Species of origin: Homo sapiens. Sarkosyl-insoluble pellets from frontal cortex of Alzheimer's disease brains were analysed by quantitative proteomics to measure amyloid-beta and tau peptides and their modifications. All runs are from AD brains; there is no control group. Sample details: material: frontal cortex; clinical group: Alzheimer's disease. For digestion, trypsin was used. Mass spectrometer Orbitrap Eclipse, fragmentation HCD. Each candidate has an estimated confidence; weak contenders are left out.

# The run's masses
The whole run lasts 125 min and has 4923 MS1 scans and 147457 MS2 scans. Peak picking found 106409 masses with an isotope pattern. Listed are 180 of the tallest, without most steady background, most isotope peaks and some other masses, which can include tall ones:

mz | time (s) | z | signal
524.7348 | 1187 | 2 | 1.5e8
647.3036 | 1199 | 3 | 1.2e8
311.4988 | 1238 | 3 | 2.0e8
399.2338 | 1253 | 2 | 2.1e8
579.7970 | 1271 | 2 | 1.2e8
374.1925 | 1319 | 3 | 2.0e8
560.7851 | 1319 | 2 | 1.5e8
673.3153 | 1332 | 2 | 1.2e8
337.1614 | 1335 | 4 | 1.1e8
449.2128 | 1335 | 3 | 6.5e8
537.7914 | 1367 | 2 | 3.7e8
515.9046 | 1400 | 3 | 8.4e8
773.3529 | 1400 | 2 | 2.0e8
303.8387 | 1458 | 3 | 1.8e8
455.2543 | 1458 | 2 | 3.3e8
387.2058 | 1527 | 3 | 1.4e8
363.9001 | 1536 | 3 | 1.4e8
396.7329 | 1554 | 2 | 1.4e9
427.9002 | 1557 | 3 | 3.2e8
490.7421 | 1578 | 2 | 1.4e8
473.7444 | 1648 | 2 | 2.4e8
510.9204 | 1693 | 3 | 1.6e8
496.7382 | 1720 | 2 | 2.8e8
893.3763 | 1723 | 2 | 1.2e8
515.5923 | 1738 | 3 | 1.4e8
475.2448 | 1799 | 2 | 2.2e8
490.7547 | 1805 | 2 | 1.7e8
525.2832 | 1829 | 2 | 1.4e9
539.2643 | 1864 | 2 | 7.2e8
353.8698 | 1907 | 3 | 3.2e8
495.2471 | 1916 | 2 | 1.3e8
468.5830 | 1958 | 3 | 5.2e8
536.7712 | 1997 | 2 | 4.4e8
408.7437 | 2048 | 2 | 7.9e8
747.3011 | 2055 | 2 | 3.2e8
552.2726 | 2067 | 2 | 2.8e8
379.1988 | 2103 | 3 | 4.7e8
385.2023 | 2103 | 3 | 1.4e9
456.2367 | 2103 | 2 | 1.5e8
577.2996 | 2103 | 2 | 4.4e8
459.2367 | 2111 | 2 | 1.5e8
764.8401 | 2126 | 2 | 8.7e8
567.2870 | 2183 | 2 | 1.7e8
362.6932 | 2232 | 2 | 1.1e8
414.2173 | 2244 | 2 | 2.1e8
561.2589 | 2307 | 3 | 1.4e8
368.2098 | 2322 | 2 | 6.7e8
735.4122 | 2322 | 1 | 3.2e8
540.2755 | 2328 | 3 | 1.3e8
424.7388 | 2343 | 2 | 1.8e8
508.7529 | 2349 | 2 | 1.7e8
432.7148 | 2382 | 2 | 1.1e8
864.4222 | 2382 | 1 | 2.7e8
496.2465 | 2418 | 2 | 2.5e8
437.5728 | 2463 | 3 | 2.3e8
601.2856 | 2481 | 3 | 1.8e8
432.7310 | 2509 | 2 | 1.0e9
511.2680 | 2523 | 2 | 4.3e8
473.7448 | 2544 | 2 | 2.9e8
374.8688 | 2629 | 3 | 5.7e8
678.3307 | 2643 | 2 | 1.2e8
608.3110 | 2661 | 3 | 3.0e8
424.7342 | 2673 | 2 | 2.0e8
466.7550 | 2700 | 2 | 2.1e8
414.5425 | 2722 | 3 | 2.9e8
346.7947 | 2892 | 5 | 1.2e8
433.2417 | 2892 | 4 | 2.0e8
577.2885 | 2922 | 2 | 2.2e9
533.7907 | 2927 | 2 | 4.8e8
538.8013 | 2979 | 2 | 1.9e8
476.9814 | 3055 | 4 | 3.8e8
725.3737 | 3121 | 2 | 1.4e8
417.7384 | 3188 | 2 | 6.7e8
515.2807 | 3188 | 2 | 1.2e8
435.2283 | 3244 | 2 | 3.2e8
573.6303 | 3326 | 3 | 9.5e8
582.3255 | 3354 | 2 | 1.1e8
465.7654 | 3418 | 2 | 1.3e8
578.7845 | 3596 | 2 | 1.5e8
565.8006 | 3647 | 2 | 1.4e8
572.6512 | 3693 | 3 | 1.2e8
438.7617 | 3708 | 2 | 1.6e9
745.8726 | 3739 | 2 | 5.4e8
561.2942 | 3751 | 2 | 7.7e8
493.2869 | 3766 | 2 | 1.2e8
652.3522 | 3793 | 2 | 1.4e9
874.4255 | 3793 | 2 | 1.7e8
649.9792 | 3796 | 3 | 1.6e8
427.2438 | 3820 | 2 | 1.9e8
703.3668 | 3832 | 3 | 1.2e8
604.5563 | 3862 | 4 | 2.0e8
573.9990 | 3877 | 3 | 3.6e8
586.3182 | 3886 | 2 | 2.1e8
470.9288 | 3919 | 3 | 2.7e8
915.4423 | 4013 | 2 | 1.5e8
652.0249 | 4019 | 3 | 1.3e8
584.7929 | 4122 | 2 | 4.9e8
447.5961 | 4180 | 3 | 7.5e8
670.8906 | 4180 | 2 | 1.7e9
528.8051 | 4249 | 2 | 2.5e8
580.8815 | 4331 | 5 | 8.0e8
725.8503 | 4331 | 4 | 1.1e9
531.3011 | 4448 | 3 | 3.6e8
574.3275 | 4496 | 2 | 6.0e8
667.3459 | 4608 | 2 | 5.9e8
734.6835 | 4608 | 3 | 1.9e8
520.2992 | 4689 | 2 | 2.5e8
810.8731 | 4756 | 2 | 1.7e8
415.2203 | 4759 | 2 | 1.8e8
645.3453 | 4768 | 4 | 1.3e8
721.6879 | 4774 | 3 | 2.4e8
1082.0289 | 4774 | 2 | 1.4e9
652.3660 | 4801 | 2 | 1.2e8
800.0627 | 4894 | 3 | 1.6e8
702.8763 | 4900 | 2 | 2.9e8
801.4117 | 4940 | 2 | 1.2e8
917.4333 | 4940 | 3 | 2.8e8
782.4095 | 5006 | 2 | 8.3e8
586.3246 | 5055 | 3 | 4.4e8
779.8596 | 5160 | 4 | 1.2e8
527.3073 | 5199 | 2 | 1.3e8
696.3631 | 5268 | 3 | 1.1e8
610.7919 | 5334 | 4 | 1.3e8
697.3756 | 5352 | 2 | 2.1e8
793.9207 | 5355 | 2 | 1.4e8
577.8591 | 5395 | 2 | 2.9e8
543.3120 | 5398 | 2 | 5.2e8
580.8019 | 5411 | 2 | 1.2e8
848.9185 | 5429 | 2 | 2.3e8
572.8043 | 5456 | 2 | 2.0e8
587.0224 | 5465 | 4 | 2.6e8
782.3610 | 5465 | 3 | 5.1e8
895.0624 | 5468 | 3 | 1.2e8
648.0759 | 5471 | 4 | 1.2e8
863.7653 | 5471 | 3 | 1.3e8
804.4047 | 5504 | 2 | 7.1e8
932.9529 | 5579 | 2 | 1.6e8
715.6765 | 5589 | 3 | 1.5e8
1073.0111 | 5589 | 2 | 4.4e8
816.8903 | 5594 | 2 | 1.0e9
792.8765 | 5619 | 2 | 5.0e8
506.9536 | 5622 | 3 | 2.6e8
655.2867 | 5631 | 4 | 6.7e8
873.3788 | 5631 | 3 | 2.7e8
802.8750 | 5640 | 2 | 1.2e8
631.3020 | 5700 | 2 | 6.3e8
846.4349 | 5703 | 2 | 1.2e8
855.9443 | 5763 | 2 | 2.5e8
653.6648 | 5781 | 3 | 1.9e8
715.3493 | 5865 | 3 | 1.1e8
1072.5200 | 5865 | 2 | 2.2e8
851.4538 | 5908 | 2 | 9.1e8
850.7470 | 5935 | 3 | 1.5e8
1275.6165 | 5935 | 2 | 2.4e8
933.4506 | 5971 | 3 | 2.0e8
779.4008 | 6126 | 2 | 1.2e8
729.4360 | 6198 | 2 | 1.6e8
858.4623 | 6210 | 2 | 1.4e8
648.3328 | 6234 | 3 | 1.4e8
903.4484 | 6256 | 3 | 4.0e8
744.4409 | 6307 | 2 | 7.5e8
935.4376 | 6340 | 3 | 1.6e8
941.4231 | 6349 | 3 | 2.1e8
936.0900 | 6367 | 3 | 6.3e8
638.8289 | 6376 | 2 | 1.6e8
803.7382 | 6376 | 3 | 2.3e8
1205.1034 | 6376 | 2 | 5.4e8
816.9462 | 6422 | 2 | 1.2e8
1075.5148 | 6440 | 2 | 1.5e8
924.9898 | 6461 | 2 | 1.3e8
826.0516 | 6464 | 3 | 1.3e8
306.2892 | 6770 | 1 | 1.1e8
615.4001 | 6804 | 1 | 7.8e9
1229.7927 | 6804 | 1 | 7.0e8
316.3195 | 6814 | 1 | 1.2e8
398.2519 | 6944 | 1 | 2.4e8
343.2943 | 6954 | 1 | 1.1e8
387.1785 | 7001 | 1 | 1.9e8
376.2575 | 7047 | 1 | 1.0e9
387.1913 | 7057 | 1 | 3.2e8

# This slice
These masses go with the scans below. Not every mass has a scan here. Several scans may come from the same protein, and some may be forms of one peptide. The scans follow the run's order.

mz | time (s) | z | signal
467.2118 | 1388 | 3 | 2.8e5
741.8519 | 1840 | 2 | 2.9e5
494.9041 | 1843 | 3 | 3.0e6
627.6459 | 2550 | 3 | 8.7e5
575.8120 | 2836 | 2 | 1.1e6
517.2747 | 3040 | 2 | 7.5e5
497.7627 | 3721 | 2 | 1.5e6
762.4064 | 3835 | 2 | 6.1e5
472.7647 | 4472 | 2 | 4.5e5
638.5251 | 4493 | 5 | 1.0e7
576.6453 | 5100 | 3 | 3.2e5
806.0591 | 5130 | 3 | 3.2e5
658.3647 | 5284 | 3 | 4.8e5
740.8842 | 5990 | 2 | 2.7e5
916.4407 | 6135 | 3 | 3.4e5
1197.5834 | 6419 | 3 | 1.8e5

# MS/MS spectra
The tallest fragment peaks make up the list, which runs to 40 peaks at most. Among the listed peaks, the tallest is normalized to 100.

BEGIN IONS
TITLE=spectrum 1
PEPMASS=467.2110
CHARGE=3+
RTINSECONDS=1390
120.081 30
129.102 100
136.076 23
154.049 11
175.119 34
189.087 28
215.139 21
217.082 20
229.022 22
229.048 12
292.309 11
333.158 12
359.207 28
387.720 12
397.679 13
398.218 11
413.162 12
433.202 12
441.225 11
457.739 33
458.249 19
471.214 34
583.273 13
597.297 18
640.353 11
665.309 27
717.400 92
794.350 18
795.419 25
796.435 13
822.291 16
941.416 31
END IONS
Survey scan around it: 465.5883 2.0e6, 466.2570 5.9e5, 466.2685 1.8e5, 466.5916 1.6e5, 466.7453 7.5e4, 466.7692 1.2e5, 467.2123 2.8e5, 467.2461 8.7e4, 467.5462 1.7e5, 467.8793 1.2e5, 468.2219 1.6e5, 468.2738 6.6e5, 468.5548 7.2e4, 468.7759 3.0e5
Ions assigned:
mz,ion
175.119,y1
441.225,y3
665.309,y5
333.158,y5++
794.350,y6
397.679,y6++
941.416,y7
471.214,y7++
217.082,b2
583.273,y9-H2O++
189.087,a2
120.081,imm F
First choice: SEEIFESHHER (almost certain)
Source protein: Probable guanine nucleotide exchange factor MCF2L2 (MCF2L2, Q86YR7)

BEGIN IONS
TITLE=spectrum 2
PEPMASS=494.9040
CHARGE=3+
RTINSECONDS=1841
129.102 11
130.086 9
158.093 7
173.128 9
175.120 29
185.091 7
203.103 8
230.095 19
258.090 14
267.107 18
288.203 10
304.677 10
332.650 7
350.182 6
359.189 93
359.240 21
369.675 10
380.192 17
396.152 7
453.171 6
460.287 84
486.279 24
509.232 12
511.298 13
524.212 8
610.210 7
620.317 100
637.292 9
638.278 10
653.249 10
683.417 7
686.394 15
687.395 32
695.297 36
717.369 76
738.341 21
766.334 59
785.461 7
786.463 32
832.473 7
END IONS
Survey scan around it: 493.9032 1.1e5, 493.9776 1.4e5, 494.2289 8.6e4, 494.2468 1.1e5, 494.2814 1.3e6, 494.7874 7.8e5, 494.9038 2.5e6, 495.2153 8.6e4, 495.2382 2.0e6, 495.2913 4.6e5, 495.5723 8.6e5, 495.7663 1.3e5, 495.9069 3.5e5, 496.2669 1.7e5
Ions assigned:
mz,ion
175.120,y1
288.203,y2
359.240,y3
460.287,y4
620.317,y5
717.369,y6
359.189,y6++
380.192,b3
509.232,b4
638.278,b5
695.297,b6
766.334,b7
158.093,y1-NH3
350.182,y6-H2O++
738.341,a7
230.095,int PC(+57.02)-CO
258.090,int PC(+57.02)
267.107,int EH
396.152,int EHE
453.171,int HEEG
First choice: LEHEEGAPC(+57.02)TAIR (almost certain)
Source protein: Cyclin-dependent kinase 18 (CDK18, Q07002) (or a close relative)

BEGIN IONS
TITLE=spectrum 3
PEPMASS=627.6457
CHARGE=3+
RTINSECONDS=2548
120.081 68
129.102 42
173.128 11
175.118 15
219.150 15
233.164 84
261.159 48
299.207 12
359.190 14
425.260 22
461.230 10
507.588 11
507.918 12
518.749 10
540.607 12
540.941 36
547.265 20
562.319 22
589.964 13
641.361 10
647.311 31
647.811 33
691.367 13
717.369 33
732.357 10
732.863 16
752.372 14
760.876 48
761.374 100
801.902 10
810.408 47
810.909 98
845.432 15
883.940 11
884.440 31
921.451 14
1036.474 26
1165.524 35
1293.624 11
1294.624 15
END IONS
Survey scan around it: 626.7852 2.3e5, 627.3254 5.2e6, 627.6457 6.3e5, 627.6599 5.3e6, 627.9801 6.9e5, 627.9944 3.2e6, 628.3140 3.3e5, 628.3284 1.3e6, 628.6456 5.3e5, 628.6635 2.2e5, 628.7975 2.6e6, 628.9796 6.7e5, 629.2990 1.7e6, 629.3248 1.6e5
Relative to scan 2, this peptide measures about 398.23 Da heavier. Shared peaks include scan 2's y1, y6 and y6++.
Ions assigned:
mz,ion
175.118,y1
717.369,y6
359.190,y6++
845.432,y8
641.361,b5
518.749,b8++
547.265,b9++
First choice: EIRLEHEEGAPC(+57.02)TAIR (highly likely)
Source protein: Cyclin-dependent kinase 18 (CDK18, Q07002) (or a close relative)
Probable second peptide in the scan: IFVGGIKEDTEEHHLR/3 at m/z 627.33, with b2 261.159, y3 425.260, y4 562.319, y5 691.367, y7 921.451, y8 1036.474, y9 1165.524

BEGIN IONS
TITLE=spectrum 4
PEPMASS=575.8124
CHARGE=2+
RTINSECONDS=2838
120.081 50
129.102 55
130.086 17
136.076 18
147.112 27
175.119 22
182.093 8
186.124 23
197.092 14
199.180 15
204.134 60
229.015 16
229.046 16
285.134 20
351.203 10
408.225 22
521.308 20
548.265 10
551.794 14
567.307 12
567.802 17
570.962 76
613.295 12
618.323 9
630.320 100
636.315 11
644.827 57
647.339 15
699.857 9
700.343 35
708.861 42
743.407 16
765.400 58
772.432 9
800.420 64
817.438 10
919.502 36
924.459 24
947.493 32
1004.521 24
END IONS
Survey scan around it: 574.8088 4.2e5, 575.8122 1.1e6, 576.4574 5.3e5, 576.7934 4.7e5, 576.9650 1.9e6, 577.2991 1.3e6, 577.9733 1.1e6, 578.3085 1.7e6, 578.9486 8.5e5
Ions assigned:
mz,ion
147.112,y1
204.134,y2
351.203,y3
408.225,y4
521.308,y5
630.320,b6
743.407,b7
800.420,b8
947.493,b9
1004.521,b10
129.102,y1-H2O
130.086,y1-NH3
186.124,y2-H2O
618.323,y6-H2O
613.295,b6-NH3
772.432,a8
919.502,a9
567.307,parent-NH3++
120.081,imm F
First choice: RASLSDIGFGK (almost certain)
Source protein: Cyclin-dependent kinase 18 (CDK18, Q07002)

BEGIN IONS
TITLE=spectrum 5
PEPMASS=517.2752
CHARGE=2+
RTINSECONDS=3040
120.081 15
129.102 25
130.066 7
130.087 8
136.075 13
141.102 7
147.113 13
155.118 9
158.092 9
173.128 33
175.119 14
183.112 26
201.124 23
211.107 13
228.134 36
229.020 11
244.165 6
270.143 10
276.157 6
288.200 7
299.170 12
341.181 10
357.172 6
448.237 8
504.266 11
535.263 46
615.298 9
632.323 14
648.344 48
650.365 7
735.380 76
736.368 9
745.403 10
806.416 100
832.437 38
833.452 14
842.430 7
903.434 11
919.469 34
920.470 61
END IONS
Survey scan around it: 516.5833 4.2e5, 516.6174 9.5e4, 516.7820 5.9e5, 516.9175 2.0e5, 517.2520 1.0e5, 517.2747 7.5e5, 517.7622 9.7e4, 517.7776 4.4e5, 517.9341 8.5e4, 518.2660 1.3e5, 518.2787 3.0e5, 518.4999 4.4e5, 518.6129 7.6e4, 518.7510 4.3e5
Ions assigned:
mz,ion
175.119,y1
288.200,y2
448.237,y3
535.263,y4
648.344,y5
735.380,y6
806.416,y7
920.470,y8
228.134,b2
299.170,b3
158.092,y1-NH3
903.434,y8-NH3
211.107,b2-NH3
173.128,int SL-CO
183.112,int SL-H2O
201.124,int SL
First choice: LNASLSC(+57.02)LR (almost certain)
Source protein: Kinase suppressor of Ras 2 (KSR2, Q6VAB6)

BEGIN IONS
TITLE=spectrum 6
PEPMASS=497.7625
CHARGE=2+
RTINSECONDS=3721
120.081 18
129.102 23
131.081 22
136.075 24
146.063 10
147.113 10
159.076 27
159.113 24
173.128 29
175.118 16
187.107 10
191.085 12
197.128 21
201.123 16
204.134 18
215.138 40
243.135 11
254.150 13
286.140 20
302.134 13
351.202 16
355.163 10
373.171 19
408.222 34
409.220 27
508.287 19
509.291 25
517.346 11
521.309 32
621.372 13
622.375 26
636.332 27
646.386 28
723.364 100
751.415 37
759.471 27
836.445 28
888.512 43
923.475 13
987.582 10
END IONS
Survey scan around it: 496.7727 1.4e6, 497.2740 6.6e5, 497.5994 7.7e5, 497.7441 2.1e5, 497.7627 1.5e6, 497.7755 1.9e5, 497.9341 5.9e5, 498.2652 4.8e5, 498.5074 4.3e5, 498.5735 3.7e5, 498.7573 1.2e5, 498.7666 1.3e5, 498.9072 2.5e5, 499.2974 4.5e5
Against scan 4, the neutral mass is about 156.10 Da lighter. The peaks in common include that scan's y1, y2, y3, y4 and y5.
Ions assigned:
mz,ion
147.113,y1
204.134,y2
351.202,y3
408.222,y4
521.309,y5
636.332,y6
723.364,y7
836.445,y8
923.475,y9
159.076,b2
129.102,y1-H2O
187.107,y2-NH3
254.150,b3-H2O
131.081,a2
286.140,int DIG
373.171,int SDIG
120.081,imm F
First choice: ASLSDIGFGK (almost certain)
Source protein: Cyclin-dependent kinase 18 (CDK18, Q07002)

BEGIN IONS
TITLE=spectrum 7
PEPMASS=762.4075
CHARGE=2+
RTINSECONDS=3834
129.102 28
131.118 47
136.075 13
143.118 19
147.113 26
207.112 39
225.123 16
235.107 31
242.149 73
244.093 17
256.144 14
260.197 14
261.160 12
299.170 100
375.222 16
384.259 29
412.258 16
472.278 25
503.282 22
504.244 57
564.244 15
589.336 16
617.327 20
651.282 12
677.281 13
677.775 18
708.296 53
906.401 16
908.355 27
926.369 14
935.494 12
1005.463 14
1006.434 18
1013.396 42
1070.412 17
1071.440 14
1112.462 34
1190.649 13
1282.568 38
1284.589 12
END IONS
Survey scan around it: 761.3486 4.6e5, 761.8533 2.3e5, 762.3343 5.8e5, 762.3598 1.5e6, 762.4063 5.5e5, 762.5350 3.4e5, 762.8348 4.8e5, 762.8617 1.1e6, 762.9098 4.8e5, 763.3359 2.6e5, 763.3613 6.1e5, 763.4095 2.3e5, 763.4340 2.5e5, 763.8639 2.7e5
Ions assigned:
mz,ion
147.113,y1
375.222,y3
472.278,y4
1190.649,y10
235.107,b2
129.102,y1-H2O
207.112,a2
First choice: SFVNSEFLKPEVK (about even)
Source protein: Isoform Beta-II of Protein kinase C beta type (PRKCB, P05771-2), if the peptide is right

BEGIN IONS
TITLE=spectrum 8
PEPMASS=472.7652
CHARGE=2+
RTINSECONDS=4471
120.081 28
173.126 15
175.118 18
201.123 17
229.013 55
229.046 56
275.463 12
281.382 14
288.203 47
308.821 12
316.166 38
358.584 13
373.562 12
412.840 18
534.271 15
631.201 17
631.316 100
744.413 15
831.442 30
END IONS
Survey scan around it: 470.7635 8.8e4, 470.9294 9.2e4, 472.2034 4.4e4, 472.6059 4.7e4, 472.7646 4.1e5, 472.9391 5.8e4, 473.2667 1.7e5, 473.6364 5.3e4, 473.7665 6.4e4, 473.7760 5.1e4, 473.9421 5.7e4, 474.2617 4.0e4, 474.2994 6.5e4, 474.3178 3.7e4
Ions assigned:
mz,ion
175.118,y1
288.203,y2
534.271,y4
631.316,y5
316.166,y5++
744.413,y6
831.442,y7
201.123,b2
173.126,a2
First choice: LSLPMDIR (almost certain)
Source protein: Cyclin-dependent kinase 18 (CDK18, Q07002)

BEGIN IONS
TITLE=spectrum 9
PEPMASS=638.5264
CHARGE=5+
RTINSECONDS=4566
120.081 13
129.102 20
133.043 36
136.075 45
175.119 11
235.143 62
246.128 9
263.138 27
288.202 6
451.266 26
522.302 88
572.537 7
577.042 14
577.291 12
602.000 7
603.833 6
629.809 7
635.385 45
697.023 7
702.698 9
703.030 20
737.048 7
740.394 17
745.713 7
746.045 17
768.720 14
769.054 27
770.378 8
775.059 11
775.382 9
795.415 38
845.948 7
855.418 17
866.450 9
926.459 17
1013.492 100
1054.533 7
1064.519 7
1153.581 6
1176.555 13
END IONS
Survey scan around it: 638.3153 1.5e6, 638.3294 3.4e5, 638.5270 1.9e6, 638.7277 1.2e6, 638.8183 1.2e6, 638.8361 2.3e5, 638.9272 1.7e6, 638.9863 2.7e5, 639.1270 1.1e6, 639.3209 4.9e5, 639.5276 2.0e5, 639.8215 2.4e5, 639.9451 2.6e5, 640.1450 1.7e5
Ions assigned: nothing assigned
First choice: not identified
Seems to contain ions of: NSKPVHTTILNPHIHLMGDESAC(+57.02)IAYIR/5 at m/z 638.33, with y1 175.119, y2 288.202, y3 451.266, y4 522.302, y5 635.385, y6 795.415, y7 866.450

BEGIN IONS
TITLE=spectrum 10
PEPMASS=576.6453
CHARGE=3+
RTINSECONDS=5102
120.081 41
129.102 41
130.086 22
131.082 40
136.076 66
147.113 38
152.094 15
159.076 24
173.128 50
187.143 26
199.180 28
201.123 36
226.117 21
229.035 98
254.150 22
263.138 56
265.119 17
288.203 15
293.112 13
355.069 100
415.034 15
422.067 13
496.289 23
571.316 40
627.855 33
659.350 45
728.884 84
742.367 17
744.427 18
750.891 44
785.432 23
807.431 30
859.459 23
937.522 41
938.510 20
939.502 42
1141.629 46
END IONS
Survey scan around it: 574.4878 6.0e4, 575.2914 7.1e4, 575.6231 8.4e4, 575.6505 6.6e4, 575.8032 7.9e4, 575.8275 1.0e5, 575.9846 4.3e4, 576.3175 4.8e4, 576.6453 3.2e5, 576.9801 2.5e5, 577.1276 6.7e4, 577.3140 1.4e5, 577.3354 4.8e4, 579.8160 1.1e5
Against scan 6, the neutral mass is about 733.40 Da heavier. Recurring here: that scan's b2 and y1. Shifted by that mass: scan 6's y2 to 937.522 (y8 here), y4 to 1141.629 (y10 here).
Ions assigned:
mz,ion
147.113,y1
937.522,y8
1141.629,y10
571.316,y10++
627.855,y11++
728.884,y13++
785.432,y14++
159.076,b2
129.102,y1-H2O
130.086,y1-NH3
254.150,b3-H2O
131.082,a2
120.081,imm F
136.076,imm Y
First choice: ASLSDIGFGKLETYVK (highly likely)
Source protein: Cyclin-dependent kinase 18 (CDK18, Q07002)

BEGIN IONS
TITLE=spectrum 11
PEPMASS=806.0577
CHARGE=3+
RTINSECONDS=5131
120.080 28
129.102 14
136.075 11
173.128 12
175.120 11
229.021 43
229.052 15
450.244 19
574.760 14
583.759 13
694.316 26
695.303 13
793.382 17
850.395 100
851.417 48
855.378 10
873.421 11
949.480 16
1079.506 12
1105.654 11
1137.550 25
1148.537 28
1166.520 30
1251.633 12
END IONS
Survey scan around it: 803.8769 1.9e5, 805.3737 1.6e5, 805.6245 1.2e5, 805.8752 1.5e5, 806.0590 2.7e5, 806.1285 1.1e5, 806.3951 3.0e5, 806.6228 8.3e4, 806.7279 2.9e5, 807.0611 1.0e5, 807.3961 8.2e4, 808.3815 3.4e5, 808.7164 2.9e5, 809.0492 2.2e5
Ions assigned:
mz,ion
175.120,y1
450.244,y4
694.316,y6
793.382,y7
850.395,y8
949.480,y9
1137.550,y11
1079.506,b9
1166.520,b10
583.759,b10++
1148.537,b10-H2O
574.760,b10-H2O++
120.080,imm F
First choice: LEELHLDDNSISTVGVEDGAFR (highly likely)
Source protein: Leucine-rich repeat transmembrane protein FLRT2 (FLRT2, O43155)

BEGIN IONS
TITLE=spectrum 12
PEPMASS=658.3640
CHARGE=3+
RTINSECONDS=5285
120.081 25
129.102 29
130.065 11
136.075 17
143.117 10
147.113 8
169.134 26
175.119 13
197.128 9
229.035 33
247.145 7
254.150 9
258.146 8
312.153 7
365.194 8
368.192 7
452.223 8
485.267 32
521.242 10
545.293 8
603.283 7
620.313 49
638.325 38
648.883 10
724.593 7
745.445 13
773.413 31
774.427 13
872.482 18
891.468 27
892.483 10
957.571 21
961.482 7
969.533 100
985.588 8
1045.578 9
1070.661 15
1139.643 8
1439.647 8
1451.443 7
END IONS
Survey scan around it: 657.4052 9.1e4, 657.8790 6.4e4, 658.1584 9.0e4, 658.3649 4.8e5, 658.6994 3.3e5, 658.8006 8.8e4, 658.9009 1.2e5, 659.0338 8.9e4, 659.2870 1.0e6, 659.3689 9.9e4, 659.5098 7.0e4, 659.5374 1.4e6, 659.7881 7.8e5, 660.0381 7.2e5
Ions assigned:
mz,ion
175.119,y1
773.413,y6
872.482,y7
969.533,y8
485.267,y8++
1139.643,y10
365.194,b3
452.223,b4
638.325,b6
368.192,b7++
891.468,b9
521.242,b5-H2O
620.313,b6-H2O
169.134,int VP-CO
197.128,int VP
254.150,int PVG
312.153,int PVD
First choice: NHLSSVPVGLPVDLQELR (almost certain)
Source protein: Leucine-rich repeat transmembrane protein FLRT2 (FLRT2, O43155)

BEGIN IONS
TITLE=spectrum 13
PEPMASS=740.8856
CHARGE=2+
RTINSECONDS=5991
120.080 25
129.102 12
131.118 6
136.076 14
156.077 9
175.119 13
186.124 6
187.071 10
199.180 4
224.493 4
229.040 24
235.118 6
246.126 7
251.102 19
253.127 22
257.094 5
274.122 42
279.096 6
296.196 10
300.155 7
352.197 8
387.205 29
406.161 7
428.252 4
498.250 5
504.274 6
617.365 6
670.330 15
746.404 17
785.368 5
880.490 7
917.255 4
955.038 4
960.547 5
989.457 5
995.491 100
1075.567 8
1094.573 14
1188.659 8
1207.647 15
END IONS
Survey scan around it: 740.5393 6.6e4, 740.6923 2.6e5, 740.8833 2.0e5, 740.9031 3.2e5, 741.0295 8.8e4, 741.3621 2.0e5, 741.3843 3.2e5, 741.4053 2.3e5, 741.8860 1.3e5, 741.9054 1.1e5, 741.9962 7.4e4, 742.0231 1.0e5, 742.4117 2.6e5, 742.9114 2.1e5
Ions assigned:
mz,ion
175.119,y1
670.330,y5
995.491,y8
498.250,y8++
1207.647,y10
274.122,b2
387.205,b3
246.126,a2
187.071,int DA
300.155,int LDA
120.080,imm F
136.076,imm Y
First choice: IC(+57.02)LVPLDAFNYR (almost certain)
Source protein: Leucine-rich repeat transmembrane protein FLRT2 (FLRT2, O43155)
Probable second peptide in the scan: DYFEEYGKIDTIEIITDR/3 at m/z 740.69, with b2 279.096, y4 504.274, y5 617.365, y6 746.404, y9 1075.567

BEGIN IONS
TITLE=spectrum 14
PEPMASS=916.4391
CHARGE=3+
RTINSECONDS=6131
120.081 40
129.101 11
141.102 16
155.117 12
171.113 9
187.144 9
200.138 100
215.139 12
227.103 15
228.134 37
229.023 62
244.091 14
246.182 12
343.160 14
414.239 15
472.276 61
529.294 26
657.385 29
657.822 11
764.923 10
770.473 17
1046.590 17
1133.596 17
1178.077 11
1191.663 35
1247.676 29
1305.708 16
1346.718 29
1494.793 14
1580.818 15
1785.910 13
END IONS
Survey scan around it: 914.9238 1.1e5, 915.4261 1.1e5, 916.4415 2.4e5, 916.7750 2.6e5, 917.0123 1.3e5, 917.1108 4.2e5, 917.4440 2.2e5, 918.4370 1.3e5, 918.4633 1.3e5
Ions assigned:
mz,ion
246.182,y2
472.276,y4
657.385,y5
770.473,y6
1046.590,y8
1247.676,y10
1346.718,y11
1580.818,y13
228.134,b2
343.160,b3
129.101,y1-H2O
200.138,a2
227.103,int PE
244.091,int DQ
120.081,imm F
First choice: NIDQSEFEGFSFVNSEFLK(+57.02)PEVK (less likely); else NIDQSEFEGFSFVNSEFLKPE(+57.02)VK (less likely)
Too few site-determining ions to place the modification firmly.
Source protein: Isoform Beta-II of Protein kinase C beta type (PRKCB, P05771-2), if the peptide is right

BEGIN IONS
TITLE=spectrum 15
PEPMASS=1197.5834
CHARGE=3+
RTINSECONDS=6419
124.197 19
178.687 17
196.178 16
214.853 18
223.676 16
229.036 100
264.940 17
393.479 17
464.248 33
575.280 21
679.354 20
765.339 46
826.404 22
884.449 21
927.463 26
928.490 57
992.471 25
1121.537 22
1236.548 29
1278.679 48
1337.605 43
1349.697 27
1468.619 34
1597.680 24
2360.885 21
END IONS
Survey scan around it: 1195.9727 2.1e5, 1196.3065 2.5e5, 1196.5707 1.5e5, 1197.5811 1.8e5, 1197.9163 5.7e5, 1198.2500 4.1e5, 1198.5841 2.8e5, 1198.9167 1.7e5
Ions assigned:
mz,ion
765.339,y6
992.471,y8
1236.548,y10
1337.605,y11
1468.619,y12
1597.680,y13
928.490,b8
884.449,b16++
First choice: KEVLEEISPGQLSLEDLLEMTDEQVC(+57.02)ETVEK (highly likely)
Source protein: Kinase suppressor of Ras 2 (KSR2, Q6VAB6)

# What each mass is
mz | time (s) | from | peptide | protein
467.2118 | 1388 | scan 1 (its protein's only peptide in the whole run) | SEEIFESHHER | MCF2L2 (rests on one peptide)
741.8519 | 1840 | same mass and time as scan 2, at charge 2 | LEHEEGAPC(+57.02)TAIR | CDK18 (or a close relative)
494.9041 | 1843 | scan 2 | LEHEEGAPC(+57.02)TAIR | CDK18 (or a close relative)
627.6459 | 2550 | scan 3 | EIRLEHEEGAPC(+57.02)TAIR | CDK18 (or a close relative)
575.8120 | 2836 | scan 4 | RASLSDIGFGK | CDK18
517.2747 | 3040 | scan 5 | LNASLSC(+57.02)LR | KSR2
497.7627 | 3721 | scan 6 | ASLSDIGFGK | CDK18
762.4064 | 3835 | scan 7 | SFVNSEFLKPEVK (uncertain) | PRKCB, if the peptide is right
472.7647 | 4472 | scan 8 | LSLPMDIR | CDK18
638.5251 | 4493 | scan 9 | unassigned | -
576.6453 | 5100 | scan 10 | ASLSDIGFGKLETYVK | CDK18
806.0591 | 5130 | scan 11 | LEELHLDDNSISTVGVEDGAFR | FLRT2
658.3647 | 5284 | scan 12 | NHLSSVPVGLPVDLQELR | FLRT2
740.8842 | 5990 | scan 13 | IC(+57.02)LVPLDAFNYR | FLRT2
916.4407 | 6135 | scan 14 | NIDQSEFEGFSFVNSEFLK(+57.02)PEVK (only a guess) | PRKCB, if the peptide is right
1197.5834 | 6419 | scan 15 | KEVLEEISPGQLSLEDLLEMTDEQVC(+57.02)ETVEK | KSR2

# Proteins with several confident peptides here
- Scans 2, 3, 4, 6, 8 and 10: 6 peptides of Cyclin-dependent kinase 18 (CDK18, Q07002). These scans cover residues 97-104, 130-146 and 174-189 of its 474 residues. 2 of the peptides could also come from a close relative.
- Scans 5 and 15: 2 peptides of Kinase suppressor of Ras 2 (KSR2, Q6VAB6). These scans cover residues 103-133 and 144-152 of its 950 residues.
- Scans 11, 12 and 13: 3 peptides of Leucine-rich repeat transmembrane protein FLRT2 (FLRT2, O43155). These scans cover residues 135-156, 169-186 and 491-502 of its 660 residues.